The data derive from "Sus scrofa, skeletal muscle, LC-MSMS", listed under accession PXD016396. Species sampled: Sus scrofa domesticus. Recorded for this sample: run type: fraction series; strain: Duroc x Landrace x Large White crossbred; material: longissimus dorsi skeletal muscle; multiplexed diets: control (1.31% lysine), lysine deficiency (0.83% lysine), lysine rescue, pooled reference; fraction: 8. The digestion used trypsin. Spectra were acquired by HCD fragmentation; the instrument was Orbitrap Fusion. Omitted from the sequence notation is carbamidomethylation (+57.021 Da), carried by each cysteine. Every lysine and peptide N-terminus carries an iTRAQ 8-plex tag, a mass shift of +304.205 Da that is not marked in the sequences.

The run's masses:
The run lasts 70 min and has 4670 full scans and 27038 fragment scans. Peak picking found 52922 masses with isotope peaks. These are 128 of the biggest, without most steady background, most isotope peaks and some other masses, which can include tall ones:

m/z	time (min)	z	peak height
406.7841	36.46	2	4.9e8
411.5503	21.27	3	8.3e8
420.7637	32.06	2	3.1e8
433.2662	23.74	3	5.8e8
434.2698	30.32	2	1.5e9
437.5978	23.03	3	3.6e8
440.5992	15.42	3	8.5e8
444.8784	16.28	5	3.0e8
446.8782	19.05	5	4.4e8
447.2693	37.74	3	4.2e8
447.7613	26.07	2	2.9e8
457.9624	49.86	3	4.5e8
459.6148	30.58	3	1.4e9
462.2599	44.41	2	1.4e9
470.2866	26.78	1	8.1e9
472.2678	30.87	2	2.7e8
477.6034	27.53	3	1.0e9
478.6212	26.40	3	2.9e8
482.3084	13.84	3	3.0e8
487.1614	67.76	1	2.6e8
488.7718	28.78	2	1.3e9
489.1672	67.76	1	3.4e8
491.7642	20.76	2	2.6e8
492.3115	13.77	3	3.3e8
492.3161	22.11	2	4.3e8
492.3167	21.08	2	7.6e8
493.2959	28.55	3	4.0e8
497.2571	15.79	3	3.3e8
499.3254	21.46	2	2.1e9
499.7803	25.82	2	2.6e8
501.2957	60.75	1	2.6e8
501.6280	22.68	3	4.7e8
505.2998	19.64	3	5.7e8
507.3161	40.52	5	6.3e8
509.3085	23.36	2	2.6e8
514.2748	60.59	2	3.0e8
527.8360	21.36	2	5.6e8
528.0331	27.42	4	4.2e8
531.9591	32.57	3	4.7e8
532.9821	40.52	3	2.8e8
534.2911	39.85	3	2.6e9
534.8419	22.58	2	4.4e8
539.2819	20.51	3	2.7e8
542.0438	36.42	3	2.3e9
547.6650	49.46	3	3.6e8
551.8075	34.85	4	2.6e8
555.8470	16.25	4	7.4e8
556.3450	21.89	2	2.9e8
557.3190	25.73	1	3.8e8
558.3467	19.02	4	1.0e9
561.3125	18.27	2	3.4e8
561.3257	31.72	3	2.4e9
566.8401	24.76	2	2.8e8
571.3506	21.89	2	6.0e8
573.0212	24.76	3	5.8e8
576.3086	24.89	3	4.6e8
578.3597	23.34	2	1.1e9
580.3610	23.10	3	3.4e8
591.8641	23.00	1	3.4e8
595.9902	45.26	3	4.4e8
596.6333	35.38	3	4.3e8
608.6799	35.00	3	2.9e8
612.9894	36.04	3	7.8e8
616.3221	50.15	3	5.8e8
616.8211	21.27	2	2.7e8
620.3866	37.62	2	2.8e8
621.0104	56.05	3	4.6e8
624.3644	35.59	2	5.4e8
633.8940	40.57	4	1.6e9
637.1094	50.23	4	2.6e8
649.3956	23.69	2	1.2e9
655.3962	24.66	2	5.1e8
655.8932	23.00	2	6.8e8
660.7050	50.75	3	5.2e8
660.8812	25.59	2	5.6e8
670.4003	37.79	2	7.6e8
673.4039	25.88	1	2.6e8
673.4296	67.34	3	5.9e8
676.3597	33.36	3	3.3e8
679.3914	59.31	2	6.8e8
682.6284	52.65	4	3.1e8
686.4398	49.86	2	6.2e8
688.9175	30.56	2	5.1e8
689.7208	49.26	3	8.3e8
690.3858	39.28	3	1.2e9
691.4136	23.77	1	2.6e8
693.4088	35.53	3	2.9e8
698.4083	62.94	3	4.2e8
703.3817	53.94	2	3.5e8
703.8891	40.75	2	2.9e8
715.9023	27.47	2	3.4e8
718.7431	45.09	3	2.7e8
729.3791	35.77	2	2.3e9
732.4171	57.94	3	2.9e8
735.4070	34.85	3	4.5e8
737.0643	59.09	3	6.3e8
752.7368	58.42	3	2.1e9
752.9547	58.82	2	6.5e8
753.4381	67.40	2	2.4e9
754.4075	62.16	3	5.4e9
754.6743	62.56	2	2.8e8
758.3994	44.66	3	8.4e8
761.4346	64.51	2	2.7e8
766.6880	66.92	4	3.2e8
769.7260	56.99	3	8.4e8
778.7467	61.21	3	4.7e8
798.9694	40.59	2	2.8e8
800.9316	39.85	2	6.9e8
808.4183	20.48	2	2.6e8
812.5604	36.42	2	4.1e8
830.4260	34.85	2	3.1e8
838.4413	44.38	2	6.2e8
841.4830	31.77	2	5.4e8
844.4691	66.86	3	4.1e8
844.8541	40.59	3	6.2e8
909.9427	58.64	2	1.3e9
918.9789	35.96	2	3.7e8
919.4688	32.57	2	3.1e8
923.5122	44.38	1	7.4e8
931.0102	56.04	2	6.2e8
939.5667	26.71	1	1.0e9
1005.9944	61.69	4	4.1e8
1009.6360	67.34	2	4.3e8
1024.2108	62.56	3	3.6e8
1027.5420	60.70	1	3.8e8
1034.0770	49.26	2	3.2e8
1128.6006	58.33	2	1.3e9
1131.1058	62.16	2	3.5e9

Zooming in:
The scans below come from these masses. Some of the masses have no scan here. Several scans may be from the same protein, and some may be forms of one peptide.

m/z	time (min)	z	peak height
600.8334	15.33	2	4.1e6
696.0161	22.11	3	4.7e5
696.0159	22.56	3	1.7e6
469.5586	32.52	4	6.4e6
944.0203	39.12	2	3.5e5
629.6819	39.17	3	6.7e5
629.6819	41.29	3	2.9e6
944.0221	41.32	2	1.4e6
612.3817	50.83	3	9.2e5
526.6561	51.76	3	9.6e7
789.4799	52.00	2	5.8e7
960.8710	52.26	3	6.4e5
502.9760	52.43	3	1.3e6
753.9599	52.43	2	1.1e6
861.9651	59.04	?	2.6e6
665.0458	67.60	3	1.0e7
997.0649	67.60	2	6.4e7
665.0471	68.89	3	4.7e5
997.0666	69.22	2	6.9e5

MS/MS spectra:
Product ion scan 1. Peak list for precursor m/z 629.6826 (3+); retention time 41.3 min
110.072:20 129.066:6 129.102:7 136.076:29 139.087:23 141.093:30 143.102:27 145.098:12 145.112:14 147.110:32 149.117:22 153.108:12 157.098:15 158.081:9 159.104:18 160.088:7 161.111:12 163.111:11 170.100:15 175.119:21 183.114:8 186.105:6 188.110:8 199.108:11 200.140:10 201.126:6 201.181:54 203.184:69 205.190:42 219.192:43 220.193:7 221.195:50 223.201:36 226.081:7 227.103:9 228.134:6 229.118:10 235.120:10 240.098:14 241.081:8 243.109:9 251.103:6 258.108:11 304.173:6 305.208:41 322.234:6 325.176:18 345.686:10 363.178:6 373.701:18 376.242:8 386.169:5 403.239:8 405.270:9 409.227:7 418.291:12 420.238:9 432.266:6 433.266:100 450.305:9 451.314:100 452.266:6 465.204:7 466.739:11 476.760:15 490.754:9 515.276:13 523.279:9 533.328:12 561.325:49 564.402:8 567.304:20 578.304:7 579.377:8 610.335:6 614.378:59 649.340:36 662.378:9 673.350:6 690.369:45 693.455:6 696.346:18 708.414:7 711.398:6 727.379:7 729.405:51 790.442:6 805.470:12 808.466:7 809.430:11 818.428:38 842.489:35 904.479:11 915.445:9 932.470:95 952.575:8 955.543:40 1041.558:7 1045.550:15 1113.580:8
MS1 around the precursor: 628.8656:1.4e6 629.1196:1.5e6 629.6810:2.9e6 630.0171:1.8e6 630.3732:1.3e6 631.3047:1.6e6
Match: QQEQNIIN[Deamidated]YK
Probability: 0.90
From: Alpha-actinin-3 isoform 1 (A0A480ST41)
Marked peaks: 136.076 = immonium Y, 405.270 = a1, 433.266 = b1, 451.314 = y1, 533.328 = a2, 561.325 = b2, 614.378 = y2, 662.378 = a3, 673.350 = b3-NH3, 690.369 = b3, 711.398 = y3-H2O, 729.405 = y3, 818.428 = b4, 842.489 = y4, 904.479 = a5, 915.445 = b5-NH3, 932.470 = b5, 1045.550 = b6

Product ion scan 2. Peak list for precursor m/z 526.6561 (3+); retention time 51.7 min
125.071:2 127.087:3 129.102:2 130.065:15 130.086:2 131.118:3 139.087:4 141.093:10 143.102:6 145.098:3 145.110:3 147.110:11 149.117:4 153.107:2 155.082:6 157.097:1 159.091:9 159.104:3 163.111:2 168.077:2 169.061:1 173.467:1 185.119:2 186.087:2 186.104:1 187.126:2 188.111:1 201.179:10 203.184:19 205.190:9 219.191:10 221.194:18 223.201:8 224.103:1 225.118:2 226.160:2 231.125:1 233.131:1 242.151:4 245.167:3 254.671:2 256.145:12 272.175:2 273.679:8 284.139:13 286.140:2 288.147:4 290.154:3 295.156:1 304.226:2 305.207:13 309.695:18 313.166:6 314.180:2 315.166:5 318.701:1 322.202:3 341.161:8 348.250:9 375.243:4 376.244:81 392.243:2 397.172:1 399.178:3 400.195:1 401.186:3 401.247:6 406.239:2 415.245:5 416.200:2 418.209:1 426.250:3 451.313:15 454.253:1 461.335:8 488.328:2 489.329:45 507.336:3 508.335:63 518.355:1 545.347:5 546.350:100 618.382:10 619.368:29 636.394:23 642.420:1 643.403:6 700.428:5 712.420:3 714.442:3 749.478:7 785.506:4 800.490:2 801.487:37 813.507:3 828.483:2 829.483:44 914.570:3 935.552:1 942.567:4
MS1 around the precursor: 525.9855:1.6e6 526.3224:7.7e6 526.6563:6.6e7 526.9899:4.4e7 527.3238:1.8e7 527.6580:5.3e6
Match: AIGPWIQGK
Probability: 0.99
From: Alpha-actinin-3 isoform 1 (A0A480ST41)
Marked peaks: 127.087 = GP-CO internal, 155.082 = GP internal, 159.091 = immonium W, 186.087 = QG internal, 226.160 = y1^2+, 254.671 = y2^2+, 256.145 = PW-CO internal, 284.139 = PW internal, 318.701 = y3^2+, 348.250 = a1, 375.243 = y4^2+, 376.244 = b1, 451.313 = y1, 461.335 = a2, 489.329 = b2, 508.335 = y2, 518.355 = a3, 546.350 = b3, 618.382 = y3-H2O, 619.368 = y3-NH3, 636.394 = y3, 643.403 = b4, 749.478 = y4, 801.487 = a5, 829.483 = b5, 914.570 = a6, 935.552 = y5, 942.567 = b6

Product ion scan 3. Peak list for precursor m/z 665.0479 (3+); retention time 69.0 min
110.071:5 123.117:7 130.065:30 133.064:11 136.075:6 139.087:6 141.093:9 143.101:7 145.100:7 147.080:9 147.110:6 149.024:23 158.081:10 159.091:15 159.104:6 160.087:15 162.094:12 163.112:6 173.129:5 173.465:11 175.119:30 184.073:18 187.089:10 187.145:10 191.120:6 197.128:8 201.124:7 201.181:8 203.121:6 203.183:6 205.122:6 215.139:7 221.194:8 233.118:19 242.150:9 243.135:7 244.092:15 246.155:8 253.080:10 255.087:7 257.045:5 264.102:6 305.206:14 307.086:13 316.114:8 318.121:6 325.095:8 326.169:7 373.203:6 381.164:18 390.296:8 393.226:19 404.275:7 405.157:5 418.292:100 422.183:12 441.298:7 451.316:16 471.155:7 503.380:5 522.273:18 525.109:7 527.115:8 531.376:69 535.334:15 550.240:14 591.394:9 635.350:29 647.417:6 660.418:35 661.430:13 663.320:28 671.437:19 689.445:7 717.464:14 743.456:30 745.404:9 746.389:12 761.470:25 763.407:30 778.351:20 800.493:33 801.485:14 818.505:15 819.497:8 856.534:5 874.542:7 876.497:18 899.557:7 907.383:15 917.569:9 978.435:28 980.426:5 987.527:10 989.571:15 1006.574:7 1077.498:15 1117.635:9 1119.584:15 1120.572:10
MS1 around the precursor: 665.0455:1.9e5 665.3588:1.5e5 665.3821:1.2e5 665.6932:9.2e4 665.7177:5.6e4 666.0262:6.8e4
Match: LLETIDQLQLEFAR
Probability: 0.99
From: Alpha-actinin-3 isoform 1 (A0A480ST41)
Marked peaks: 175.119 = y1, 246.155 = y2, 373.203 = y6-H2O^2+, 390.296 = a1, 393.226 = y3, 418.292 = b1, 503.380 = a2, 522.273 = y4, 531.376 = b2, 635.350 = y5, 660.418 = b3, 743.456 = b4-H2O, 745.404 = y6-H2O, 746.389 = y6-NH3, 761.470 = b4, 763.407 = y6, 856.534 = b5-H2O, 874.542 = b5, 876.497 = y7, 987.527 = y8-NH3, 989.571 = b6, 1117.635 = b7, 1119.584 = y9

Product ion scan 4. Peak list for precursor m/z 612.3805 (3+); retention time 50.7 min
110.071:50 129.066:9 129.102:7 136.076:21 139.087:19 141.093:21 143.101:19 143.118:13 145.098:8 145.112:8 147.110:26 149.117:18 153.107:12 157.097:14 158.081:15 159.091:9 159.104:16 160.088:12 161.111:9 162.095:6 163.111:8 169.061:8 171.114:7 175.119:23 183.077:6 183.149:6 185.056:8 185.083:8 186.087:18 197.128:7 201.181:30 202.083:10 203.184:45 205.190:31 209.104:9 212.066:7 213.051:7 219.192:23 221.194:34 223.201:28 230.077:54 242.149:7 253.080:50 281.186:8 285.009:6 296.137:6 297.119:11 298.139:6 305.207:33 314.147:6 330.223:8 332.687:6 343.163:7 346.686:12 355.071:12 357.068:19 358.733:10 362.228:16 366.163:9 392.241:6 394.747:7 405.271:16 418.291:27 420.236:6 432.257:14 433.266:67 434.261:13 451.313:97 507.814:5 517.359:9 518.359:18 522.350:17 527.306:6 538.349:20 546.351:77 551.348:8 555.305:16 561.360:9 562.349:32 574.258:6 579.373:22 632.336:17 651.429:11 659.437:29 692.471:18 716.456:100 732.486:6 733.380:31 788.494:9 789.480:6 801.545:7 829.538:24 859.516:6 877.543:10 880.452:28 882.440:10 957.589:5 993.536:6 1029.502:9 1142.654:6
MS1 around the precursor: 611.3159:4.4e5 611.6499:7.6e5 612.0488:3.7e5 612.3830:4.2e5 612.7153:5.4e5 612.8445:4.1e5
Match: GAILGIQGEIQK
Probability: 0.99
From: Alpha-actinin-3 isoform 1 (A0A480ST41)
Marked peaks: 362.228 = b1, 405.271 = a2, 433.266 = b2, 451.313 = y1, 518.359 = a3, 546.351 = b3, 561.360 = y2-H2O, 562.349 = y2-NH3, 579.373 = y2, 659.437 = b4, 692.471 = y3, 716.456 = b5, 801.545 = a6, 829.538 = b6, 957.589 = b7

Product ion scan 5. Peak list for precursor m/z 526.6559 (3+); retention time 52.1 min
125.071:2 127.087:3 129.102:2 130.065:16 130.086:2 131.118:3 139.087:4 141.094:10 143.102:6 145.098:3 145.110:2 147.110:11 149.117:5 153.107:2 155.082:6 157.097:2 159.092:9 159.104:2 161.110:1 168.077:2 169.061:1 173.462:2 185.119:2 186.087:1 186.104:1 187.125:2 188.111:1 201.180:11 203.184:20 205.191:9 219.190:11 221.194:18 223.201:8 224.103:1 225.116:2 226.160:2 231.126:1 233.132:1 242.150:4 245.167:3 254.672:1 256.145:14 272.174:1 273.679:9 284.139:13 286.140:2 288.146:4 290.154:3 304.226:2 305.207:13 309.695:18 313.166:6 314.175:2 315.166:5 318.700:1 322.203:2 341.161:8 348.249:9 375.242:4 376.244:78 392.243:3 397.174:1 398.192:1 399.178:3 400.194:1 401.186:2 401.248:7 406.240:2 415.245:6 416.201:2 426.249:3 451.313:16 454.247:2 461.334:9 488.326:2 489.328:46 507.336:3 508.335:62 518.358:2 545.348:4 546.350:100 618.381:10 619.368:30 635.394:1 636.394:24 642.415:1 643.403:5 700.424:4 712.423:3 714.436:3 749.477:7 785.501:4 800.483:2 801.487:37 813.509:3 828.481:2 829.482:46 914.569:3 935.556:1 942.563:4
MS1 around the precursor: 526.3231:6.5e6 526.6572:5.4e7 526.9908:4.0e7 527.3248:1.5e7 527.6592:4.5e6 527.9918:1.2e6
The same precursor as scan 2 and at about the same time. Recurring here: that scan's y1^2+, y2, y2^2+, y3, y3^2+, y4, y4^2+ and y5.
Match: AIGPWIQGK
Probability: 0.99
From: Alpha-actinin-3 isoform 1 (A0A480ST41)
Marked peaks: 127.087 = GP-CO internal, 155.082 = GP internal, 159.092 = immonium W, 186.087 = QG internal, 226.160 = y1^2+, 242.150 = IQ internal, 254.672 = y2^2+, 256.145 = PW-CO internal, 284.139 = PW internal, 318.700 = y3^2+, 341.161 = GPW internal, 348.249 = a1, 375.242 = y4^2+, 376.244 = b1, 451.313 = y1, 461.334 = a2, 489.328 = b2, 508.335 = y2, 518.358 = a3, 546.350 = b3, 618.381 = y3-H2O, 619.368 = y3-NH3, 636.394 = y3, 643.403 = b4, 749.477 = y4, 801.487 = a5, 829.482 = b5, 914.569 = a6, 935.556 = y5, 942.563 = b6

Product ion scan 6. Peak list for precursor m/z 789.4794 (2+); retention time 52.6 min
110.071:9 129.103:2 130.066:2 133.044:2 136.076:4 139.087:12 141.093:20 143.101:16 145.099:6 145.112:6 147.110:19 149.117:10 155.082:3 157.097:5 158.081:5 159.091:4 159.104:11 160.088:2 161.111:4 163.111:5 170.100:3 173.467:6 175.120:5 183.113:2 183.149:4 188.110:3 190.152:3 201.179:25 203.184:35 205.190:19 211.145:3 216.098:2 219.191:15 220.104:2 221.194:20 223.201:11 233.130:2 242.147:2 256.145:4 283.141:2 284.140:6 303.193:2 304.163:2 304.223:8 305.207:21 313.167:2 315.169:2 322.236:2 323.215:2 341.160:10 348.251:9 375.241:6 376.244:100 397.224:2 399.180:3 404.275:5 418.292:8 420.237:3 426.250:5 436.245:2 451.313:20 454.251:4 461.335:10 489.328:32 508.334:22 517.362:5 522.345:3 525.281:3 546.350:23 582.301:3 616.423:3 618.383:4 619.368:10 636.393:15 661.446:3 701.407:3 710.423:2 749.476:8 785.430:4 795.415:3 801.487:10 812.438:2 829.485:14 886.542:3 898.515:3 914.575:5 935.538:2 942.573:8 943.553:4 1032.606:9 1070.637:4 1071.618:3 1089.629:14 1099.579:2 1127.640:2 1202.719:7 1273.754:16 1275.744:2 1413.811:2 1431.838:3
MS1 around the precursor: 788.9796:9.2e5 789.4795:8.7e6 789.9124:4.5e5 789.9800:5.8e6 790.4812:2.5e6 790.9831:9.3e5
The same neutral mass as scan 5, at another charge and at about the same time. Recurring here: that scan's b5, b6, y1, y2, y3, y4, y4^2+ and y5.
Match: AIGPWIQGK
Probability: 0.99
From: Alpha-actinin-3 isoform 1 (A0A480ST41)
Marked peaks: 159.091 = immonium W, 341.160 = GPW internal, 348.251 = a1, 375.241 = y4^2+, 376.244 = b1, 451.313 = y1, 461.335 = a2, 489.328 = b2, 508.334 = y2, 525.281 = PWIQ internal, 546.350 = b3, 582.301 = PWIQG internal, 618.383 = y3-H2O, 619.368 = y3-NH3, 636.393 = y3, 749.476 = y4, 801.487 = a5, 829.485 = b5, 914.575 = a6, 935.538 = y5, 942.573 = b6, 1032.606 = y6, 1070.637 = b7, 1089.629 = y7, 1127.640 = b8, 1202.719 = y8

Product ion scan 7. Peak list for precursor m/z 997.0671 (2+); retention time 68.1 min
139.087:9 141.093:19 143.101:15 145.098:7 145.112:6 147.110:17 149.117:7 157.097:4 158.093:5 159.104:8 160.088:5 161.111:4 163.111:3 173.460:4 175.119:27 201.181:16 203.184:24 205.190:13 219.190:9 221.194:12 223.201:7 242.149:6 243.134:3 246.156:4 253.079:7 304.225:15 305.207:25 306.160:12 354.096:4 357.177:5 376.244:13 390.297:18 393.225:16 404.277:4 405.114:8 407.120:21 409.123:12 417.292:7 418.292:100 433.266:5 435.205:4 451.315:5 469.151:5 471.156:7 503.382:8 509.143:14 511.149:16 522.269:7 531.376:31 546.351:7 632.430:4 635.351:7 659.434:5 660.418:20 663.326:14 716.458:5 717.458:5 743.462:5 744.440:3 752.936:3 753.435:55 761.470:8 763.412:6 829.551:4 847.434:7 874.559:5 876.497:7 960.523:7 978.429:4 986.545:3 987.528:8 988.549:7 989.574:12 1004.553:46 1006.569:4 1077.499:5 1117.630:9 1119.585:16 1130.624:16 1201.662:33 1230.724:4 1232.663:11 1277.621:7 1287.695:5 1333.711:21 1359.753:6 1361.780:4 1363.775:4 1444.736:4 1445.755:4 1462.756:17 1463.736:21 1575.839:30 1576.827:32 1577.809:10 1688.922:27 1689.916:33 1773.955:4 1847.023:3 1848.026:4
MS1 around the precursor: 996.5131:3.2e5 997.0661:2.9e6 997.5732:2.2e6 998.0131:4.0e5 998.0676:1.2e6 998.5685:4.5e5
The same neutral mass as scan 3, at another charge. Shared peaks include scan 3's y1, y2, y3, y4, y5, y6, y7 and y9.
Match: LLETIDQLQLEFAR
Probability: 0.99
From: Alpha-actinin-3 isoform 1 (A0A480ST41)
Marked peaks: 158.093 = y1-NH3, 175.119 = y1, 246.156 = y2, 357.177 = IDQ internal, 390.297 = a1, 393.225 = y3, 418.292 = b1, 503.382 = a2, 522.269 = y4, 531.376 = b2, 632.430 = a3, 635.351 = y5, 660.418 = b3, 743.462 = b4-H2O, 761.470 = b4, 763.412 = y6, 874.559 = b5, 876.497 = y7, 986.545 = y8-H2O, 987.528 = y8-NH3, 988.549 = precursor-NH3^2+, 989.574 = b6, 1004.553 = y8, 1117.630 = b7, 1119.585 = y9, 1230.724 = b8, 1232.663 = y10, 1333.711 = y11, 1444.736 = y12-H2O, 1462.756 = y12, 1575.839 = y13
Probably mixed in: LLWTVVAEDIQSCR, 2+, precursor 997.54. Ions: 663.326 = y5, 717.458 = b3, 978.429 = y8, 1077.499 = y9, 1277.621 = y11

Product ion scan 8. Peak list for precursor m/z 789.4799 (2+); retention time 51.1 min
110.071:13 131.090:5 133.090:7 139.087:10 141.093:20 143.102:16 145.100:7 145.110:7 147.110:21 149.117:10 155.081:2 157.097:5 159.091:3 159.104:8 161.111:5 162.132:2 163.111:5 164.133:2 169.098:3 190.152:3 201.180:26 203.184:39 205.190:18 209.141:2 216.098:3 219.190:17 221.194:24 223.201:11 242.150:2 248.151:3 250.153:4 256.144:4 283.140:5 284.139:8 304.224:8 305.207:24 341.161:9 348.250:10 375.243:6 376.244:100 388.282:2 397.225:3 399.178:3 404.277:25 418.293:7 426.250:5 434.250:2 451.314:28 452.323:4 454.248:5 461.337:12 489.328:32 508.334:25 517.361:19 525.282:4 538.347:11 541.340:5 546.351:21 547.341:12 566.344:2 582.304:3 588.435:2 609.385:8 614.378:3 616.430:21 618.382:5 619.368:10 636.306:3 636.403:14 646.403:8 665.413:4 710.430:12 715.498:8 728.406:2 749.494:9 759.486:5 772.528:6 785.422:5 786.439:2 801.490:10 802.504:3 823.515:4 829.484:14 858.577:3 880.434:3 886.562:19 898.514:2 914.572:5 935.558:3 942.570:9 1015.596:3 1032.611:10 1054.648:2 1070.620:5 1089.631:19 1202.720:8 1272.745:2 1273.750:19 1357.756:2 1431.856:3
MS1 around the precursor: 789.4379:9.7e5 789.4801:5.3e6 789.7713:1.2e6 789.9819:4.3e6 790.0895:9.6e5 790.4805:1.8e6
Same neutral mass as scan 5, in a different charge state. The peaks in common include that scan's b5, b6, y1, y2, y3, y4, y4^2+ and y5.
Match: AIGPWIQGK
Probability: 0.99
From: Alpha-actinin-3 isoform 1 (A0A480ST41)
Marked peaks: 159.091 = immonium W, 341.161 = GPW internal, 348.250 = a1, 375.243 = y4^2+, 376.244 = b1, 397.225 = PWI internal, 451.314 = y1, 461.337 = a2, 489.328 = b2, 508.334 = y2, 525.282 = PWIQ internal, 546.351 = b3, 582.304 = PWIQG internal, 618.382 = y3-H2O, 619.368 = y3-NH3, 636.403 = y3, 749.494 = y4, 801.490 = a5, 829.484 = b5, 914.572 = a6, 935.558 = y5, 942.570 = b6, 1015.596 = y6-NH3, 1032.611 = y6, 1070.620 = b7, 1089.631 = y7, 1202.720 = y8

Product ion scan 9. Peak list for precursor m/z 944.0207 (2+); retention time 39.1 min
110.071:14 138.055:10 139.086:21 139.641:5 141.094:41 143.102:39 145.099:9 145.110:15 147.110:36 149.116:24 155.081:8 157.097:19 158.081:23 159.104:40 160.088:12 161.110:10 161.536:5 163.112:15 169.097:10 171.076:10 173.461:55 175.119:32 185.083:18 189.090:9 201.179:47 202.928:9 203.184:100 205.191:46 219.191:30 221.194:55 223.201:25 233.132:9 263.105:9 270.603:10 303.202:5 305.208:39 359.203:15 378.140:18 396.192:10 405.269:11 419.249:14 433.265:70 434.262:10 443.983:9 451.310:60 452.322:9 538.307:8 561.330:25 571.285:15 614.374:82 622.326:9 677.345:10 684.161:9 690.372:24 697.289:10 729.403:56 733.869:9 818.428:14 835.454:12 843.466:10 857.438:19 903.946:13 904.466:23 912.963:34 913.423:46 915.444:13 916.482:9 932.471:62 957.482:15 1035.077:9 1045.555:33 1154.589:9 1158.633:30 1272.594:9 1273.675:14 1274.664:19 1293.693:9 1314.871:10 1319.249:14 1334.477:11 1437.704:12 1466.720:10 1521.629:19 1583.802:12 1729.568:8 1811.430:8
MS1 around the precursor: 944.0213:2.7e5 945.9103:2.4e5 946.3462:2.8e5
The same neutral mass as scan 1, in a different charge state, but 2 min earlier. The peaks in common include that scan's b2, b3, b4, b5, b6, y1, y2 and y3.
Match: QQEQNIIN[Deamidated]YK
Probability: 0.90
From: Alpha-actinin-3 isoform 1 (A0A480ST41)
Marked peaks: 405.269 = a1, 433.265 = b1, 451.310 = y1, 561.330 = b2, 614.374 = y2, 690.372 = b3, 729.403 = y3, 818.428 = b4, 915.444 = b5-NH3, 932.471 = b5, 1045.555 = b6, 1158.633 = b7, 1273.675 = b8

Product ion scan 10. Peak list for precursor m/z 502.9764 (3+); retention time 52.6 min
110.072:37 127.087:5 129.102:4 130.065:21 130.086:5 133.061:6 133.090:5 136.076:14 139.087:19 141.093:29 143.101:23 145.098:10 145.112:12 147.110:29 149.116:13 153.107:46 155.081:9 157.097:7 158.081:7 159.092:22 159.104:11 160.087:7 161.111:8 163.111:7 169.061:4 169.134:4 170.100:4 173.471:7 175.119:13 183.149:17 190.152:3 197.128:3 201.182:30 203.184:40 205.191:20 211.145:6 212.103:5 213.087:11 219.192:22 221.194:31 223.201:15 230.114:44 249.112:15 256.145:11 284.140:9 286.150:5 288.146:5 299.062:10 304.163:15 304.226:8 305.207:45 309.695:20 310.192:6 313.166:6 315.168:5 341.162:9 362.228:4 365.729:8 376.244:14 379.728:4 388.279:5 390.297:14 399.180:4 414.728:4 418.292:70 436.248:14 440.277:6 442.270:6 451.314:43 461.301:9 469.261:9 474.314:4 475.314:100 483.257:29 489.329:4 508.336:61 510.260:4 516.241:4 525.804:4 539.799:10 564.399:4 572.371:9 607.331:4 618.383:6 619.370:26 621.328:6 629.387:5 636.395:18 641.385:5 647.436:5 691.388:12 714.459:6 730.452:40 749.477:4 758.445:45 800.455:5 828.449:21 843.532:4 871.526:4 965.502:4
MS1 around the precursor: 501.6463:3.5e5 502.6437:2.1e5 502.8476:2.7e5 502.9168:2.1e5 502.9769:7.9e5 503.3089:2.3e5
Against scan 6, the neutral mass is about 71.04 Da lighter. Recurring here: that scan's y1, y2, y3 and y4. Moved by the same mass: scan 6's b2 to 418.292 (b1 here), b3 to 475.314 (b2 here), b5 to 758.445 (b4 here), b6 to 871.526 (b5 here).
Match: IGPWIQGK
Probability: 0.99
From: Alpha-actinin-3 isoform 1 (A0A480ST41)
Marked peaks: 159.092 = immonium W, 310.192 = y3-NH3^2+, 390.297 = a1, 418.292 = b1, 451.314 = y1, 475.314 = b2, 508.336 = y2, 572.371 = b3, 618.383 = y3-H2O, 619.370 = y3-NH3, 636.395 = y3, 730.452 = a4, 749.477 = y4, 758.445 = b4, 843.532 = a5, 871.526 = b5

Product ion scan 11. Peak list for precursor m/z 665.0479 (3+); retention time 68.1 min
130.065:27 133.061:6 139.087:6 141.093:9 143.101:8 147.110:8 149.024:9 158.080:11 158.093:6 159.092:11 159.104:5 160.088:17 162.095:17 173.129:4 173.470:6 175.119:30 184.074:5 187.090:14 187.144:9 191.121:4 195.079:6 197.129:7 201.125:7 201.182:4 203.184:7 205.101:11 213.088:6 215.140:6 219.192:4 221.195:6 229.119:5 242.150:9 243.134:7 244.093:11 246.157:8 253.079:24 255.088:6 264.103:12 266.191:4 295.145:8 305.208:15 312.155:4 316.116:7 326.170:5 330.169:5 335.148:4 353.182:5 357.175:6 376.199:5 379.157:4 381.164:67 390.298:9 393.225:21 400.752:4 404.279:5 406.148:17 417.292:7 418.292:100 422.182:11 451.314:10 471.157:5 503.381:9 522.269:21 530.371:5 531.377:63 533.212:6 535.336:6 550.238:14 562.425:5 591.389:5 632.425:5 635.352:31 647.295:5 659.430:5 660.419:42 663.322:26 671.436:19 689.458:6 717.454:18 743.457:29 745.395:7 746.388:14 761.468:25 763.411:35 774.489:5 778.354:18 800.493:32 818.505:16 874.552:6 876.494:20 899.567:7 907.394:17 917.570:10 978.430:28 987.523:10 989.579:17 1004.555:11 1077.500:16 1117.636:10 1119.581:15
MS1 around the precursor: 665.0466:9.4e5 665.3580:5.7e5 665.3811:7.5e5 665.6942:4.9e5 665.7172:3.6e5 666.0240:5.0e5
The same precursor as scan 3. Recurring here: scan 3's y1, y2, y3, y4, y5, y6, y7 and y9.
Match: LLETIDQLQLEFAR
Probability: 0.99
From: Alpha-actinin-3 isoform 1 (A0A480ST41)
Marked peaks: 158.093 = y1-NH3, 175.119 = y1, 187.144 = TI-CO internal, 197.129 = TI-H2O internal, 201.125 = ID-CO internal, 215.140 = TI internal, 229.119 = ID internal, 242.150 = QL internal, 243.134 = LE internal, 244.093 = DQ internal, 246.157 = y2, 312.155 = TID-H2O internal, 330.169 = TID internal, 357.175 = IDQ internal, 376.199 = y3-NH3, 390.298 = a1, 393.225 = y3, 418.292 = b1, 503.381 = a2, 522.269 = y4, 531.377 = b2, 632.425 = a3, 635.352 = y5, 660.419 = b3, 743.457 = b4-H2O, 745.395 = y6-H2O, 746.388 = y6-NH3, 761.468 = b4, 763.411 = y6, 874.552 = b5, 876.494 = y7, 987.523 = y8-NH3, 989.579 = b6, 1004.555 = y8, 1117.636 = b7, 1119.581 = y9
Probably mixed in: LLWTVVAEDIQSCR, 3+, precursor 665.36. Ions: 335.148 = y2, 422.182 = y3, 550.238 = y4, 663.322 = y5, 778.354 = y6, 818.505 = b4, 907.394 = y7, 978.430 = y8, 1077.500 = y9

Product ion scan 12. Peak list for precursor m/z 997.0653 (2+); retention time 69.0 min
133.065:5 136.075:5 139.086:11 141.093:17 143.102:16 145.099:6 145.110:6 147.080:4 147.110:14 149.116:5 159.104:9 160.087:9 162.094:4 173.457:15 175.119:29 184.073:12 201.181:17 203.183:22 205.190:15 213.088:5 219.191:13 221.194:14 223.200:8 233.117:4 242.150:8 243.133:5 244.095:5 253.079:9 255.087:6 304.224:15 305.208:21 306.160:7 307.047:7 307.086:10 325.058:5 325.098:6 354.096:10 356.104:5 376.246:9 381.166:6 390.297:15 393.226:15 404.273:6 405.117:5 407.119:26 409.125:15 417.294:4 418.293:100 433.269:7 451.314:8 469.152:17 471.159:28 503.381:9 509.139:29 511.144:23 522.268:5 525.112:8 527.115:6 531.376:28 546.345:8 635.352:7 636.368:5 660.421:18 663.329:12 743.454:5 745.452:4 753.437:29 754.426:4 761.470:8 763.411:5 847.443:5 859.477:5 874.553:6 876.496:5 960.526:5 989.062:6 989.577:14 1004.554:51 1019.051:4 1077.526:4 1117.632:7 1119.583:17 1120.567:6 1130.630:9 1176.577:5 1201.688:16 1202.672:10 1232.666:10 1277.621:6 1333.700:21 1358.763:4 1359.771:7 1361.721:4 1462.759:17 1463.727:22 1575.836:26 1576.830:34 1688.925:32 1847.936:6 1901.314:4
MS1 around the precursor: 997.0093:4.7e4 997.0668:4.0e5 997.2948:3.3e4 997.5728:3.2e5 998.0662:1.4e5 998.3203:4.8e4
The same precursor as scan 7. The peaks in common include that scan's y6, y7, y8, y9, y10, y11, y12 and y13.
Match: LLETIDQLQLEFAR
Probability: 0.99
From: Alpha-actinin-3 isoform 1 (A0A480ST41)
Marked peaks: 175.119 = y1, 390.297 = a1, 393.226 = y3, 418.293 = b1, 503.381 = a2, 522.268 = y4, 531.376 = b2, 635.352 = y5, 660.421 = b3, 743.454 = b4-H2O, 761.470 = b4, 763.411 = y6, 859.477 = y7-NH3, 874.553 = b5, 876.496 = y7, 989.577 = b6, 1004.554 = y8, 1117.632 = b7, 1119.583 = y9, 1232.666 = y10, 1333.700 = y11, 1358.763 = b9, 1359.771 = b9 M+1, 1462.759 = y12, 1575.836 = y13, 1576.830 = y13 M+1

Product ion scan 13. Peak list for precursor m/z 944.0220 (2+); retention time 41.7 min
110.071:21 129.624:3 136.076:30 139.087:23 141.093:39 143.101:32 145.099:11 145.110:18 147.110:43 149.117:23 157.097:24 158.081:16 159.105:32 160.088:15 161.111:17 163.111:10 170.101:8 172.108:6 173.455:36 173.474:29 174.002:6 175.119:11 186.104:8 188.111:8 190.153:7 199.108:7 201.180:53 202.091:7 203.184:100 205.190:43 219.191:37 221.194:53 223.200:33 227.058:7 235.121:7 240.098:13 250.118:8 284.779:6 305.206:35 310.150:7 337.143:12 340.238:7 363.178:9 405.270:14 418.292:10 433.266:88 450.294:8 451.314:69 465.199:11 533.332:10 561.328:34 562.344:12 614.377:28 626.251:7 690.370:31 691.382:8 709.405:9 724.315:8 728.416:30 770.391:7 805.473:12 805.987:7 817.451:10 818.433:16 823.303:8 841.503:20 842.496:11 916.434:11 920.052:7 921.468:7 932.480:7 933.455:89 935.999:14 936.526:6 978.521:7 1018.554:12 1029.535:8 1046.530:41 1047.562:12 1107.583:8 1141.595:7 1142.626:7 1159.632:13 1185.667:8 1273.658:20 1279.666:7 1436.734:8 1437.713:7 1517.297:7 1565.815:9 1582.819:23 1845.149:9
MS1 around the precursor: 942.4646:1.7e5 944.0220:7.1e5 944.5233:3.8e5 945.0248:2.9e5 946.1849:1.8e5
The same precursor as scan 9, but 3 min later. A modification may sit on another residue here, which would move the fragments between the two sites. The peaks in common include scan 9's b1, b2, b3, b4, b8, y1 and y2.
Match: QQEQN[Deamidated]IINYK
Probability: 0.99
From: Alpha-actinin-3 isoform 1 (A0A480ST41)
Marked peaks: 136.076 = immonium Y, 405.270 = a1, 433.266 = b1, 451.314 = y1, 533.332 = a2, 561.328 = b2, 614.377 = y2, 690.370 = b3, 728.416 = y3, 818.433 = b4, 841.503 = y4, 916.434 = b5-NH3, 933.455 = b5, 1046.530 = b6, 1141.595 = b7-H2O, 1159.632 = b7, 1273.658 = b8, 1436.734 = b9

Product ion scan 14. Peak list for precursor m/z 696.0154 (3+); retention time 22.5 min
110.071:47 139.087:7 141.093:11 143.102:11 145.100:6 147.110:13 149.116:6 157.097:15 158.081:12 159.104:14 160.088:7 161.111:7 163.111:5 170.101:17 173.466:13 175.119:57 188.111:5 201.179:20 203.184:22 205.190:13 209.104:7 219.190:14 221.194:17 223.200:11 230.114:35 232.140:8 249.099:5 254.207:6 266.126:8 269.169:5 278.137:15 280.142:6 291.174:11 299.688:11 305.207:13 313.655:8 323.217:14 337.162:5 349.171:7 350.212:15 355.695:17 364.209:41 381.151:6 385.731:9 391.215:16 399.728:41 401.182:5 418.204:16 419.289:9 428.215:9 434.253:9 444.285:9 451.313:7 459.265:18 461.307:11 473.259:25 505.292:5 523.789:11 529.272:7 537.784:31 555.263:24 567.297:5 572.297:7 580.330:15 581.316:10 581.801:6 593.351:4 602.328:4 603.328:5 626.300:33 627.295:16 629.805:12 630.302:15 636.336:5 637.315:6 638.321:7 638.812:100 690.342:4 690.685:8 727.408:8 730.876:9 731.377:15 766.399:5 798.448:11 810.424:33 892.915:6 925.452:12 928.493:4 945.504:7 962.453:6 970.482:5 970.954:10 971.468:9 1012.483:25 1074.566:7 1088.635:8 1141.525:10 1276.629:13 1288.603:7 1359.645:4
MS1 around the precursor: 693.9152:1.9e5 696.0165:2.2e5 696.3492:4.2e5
Match: RHEAFESDLAAHQDR
Probability: 0.99
From: Alpha-actinin-3 isoform 1 (A0A480ST41)
Marked peaks: 110.071 = immonium H, 175.119 = y1, 209.104 = AH internal, 266.126 = HQ internal, 278.137 = y4^2+, 280.142 = AAH internal, 291.174 = b2-NH3^2+, 299.688 = b2^2+, 313.655 = y5^2+, 337.162 = AHQ internal, 349.171 = y6^2+, 355.695 = b3-NH3^2+, 364.209 = b3^2+, 381.151 = HQD internal, 391.215 = b4-NH3^2+, 399.728 = b4^2+, 401.182 = y3-NH3, 418.204 = y3, 461.307 = b1, 473.259 = b5^2+, 529.272 = b6-NH3^2+, 537.784 = b6^2+, 555.263 = y4, 572.297 = b7-H2O^2+, 626.300 = y5, 629.805 = b8-H2O^2+, 630.302 = b8-NH3^2+, 638.812 = b8^2+, 690.342 = precursor-NH3^3+, 727.408 = b3, 730.876 = b10^2+, 731.377 = b10^2+ M+1, 766.399 = b11^2+, 798.448 = b4, 810.424 = y7, 925.452 = y8, 928.493 = b5-NH3, 945.504 = b5, 1012.483 = y9, 1074.566 = b6, 1141.525 = y10, 1276.629 = b8, 1288.603 = y11, 1359.645 = y12

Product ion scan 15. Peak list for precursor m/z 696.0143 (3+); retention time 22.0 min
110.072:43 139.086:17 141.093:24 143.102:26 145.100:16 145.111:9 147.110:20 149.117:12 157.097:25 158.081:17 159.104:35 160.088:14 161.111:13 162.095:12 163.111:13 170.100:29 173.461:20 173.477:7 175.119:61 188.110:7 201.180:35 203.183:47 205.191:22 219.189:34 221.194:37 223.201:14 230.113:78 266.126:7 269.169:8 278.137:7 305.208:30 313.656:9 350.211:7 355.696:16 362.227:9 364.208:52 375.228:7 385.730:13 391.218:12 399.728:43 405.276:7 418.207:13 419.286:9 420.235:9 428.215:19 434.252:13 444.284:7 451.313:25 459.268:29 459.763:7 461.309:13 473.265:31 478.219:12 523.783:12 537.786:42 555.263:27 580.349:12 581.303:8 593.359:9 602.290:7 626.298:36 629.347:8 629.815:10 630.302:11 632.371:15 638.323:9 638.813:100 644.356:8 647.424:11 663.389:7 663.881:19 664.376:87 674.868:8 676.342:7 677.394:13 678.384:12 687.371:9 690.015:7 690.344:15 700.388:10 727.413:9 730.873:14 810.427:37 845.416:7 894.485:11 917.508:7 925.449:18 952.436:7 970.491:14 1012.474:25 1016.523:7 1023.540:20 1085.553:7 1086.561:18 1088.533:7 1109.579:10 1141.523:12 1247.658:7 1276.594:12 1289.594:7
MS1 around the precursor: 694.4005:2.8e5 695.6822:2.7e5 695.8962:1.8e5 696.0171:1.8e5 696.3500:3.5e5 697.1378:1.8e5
Same precursor as scan 14. The peaks in common include that scan's y4, y4^2+, y5, y5^2+, y7, y8, y9 and y10.
Match: RHEAFESDLAAHQDR
Probability: 0.99
From: Alpha-actinin-3 isoform 1 (A0A480ST41)
Marked peaks: 110.072 = immonium H, 175.119 = y1, 278.137 = y4^2+, 313.656 = y5^2+, 355.696 = b3-NH3^2+, 364.208 = b3^2+, 391.218 = b4-NH3^2+, 399.728 = b4^2+, 418.207 = y3, 461.309 = b1, 473.265 = b5^2+, 537.786 = b6^2+, 555.263 = y4, 581.303 = b7^2+, 626.298 = y5, 629.815 = b8-H2O^2+, 630.302 = b8-NH3^2+, 638.813 = b8^2+, 690.015 = precursor-H2O^3+, 690.344 = precursor-NH3^3+, 727.413 = b3, 730.873 = b10^2+, 810.427 = y7, 925.449 = y8, 1012.474 = y9, 1141.523 = y10

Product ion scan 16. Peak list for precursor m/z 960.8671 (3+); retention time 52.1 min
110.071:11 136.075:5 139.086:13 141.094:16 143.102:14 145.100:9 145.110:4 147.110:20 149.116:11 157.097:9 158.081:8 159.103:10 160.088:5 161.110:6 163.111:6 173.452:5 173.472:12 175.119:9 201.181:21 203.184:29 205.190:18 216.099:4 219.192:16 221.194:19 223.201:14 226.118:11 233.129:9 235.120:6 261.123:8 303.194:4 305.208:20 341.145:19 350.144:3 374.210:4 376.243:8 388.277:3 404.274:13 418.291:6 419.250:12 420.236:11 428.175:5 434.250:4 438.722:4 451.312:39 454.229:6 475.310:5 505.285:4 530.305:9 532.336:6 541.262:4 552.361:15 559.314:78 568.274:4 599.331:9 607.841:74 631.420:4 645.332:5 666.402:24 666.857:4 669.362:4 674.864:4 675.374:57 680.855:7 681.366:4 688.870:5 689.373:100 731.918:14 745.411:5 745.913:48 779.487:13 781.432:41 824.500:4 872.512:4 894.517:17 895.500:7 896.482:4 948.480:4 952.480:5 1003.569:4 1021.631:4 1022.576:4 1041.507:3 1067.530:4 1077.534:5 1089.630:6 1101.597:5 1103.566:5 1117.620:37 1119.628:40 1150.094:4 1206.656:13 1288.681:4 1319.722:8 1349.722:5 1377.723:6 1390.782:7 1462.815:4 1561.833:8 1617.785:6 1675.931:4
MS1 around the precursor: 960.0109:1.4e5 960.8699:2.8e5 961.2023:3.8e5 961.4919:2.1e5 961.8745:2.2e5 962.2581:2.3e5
Match: GLRPSSTNPYIALSPQDINTK
Probability: 0.99
From: Alpha-actinin-3 isoform 1 (A0A480ST41)
Marked peaks: 136.075 = immonium Y, 226.118 = PQ internal, 233.129 = PY-CO internal, 261.123 = PY internal, 341.145 = PQD internal, 428.175 = SPQD internal, 451.312 = y1, 454.229 = PQDI internal, 475.310 = b2, 552.361 = y2, 559.314 = b8^2+, 599.331 = b9-NH3^2+, 607.841 = b9^2+, 631.420 = b3, 666.402 = y3, 680.855 = b10-NH3^2+, 689.373 = b10^2+, 745.913 = b11^2+, 779.487 = y4, 781.432 = b12^2+, 894.517 = y5, 1003.569 = b7, 1022.576 = y6, 1089.630 = a8, 1101.597 = y7-H2O, 1117.620 = b8, 1119.628 = y7, 1206.656 = y8, 1319.722 = y9, 1377.723 = b10, 1390.782 = y10, 1561.833 = b12

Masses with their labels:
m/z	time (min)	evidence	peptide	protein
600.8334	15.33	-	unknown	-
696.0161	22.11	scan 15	RHEAFESDLAAHQDR	Alpha-actinin-3 isoform 1 (A0A480ST41)
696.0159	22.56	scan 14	RHEAFESDLAAHQDR	Alpha-actinin-3 isoform 1 (A0A480ST41)
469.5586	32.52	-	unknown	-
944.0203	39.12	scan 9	QQEQNIIN[Deamidated]YK	Alpha-actinin-3 isoform 1 (A0A480ST41)
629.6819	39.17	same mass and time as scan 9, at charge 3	QQEQNIIN[Deamidated]YK	Alpha-actinin-3 isoform 1 (A0A480ST41)
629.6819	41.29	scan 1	QQEQNIIN[Deamidated]YK	Alpha-actinin-3 isoform 1 (A0A480ST41)
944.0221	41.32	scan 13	QQEQN[Deamidated]IINYK	Alpha-actinin-3 isoform 1 (A0A480ST41)
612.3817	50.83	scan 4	GAILGIQGEIQK	Alpha-actinin-3 isoform 1 (A0A480ST41)
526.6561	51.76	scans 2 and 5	AIGPWIQGK	Alpha-actinin-3 isoform 1 (A0A480ST41)
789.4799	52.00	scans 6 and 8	AIGPWIQGK	Alpha-actinin-3 isoform 1 (A0A480ST41)
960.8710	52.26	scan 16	GLRPSSTNPYIALSPQDINTK	Alpha-actinin-3 isoform 1 (A0A480ST41)
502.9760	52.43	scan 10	IGPWIQGK	Alpha-actinin-3 isoform 1 (A0A480ST41)
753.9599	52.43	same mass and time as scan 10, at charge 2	IGPWIQGK	Alpha-actinin-3 isoform 1 (A0A480ST41)
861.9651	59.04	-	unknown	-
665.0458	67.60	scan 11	LLETIDQLQLEFAR	Alpha-actinin-3 isoform 1 (A0A480ST41)
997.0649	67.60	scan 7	LLETIDQLQLEFAR	Alpha-actinin-3 isoform 1 (A0A480ST41)
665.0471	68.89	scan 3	LLETIDQLQLEFAR	Alpha-actinin-3 isoform 1 (A0A480ST41)
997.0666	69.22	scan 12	LLETIDQLQLEFAR	Alpha-actinin-3 isoform 1 (A0A480ST41)

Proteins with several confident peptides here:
- Scans 1, 2, 3, 4, 5, 6, 7, 8, 9, 10, 11, 12, 13, 14, 15 and 16: 7 peptides of Alpha-actinin-3 isoform 1 (A0A480ST41). These scans cover residues 451-465, 518-531, 581-592, 598-618, 656-664 and 688-697 of its 904 residues.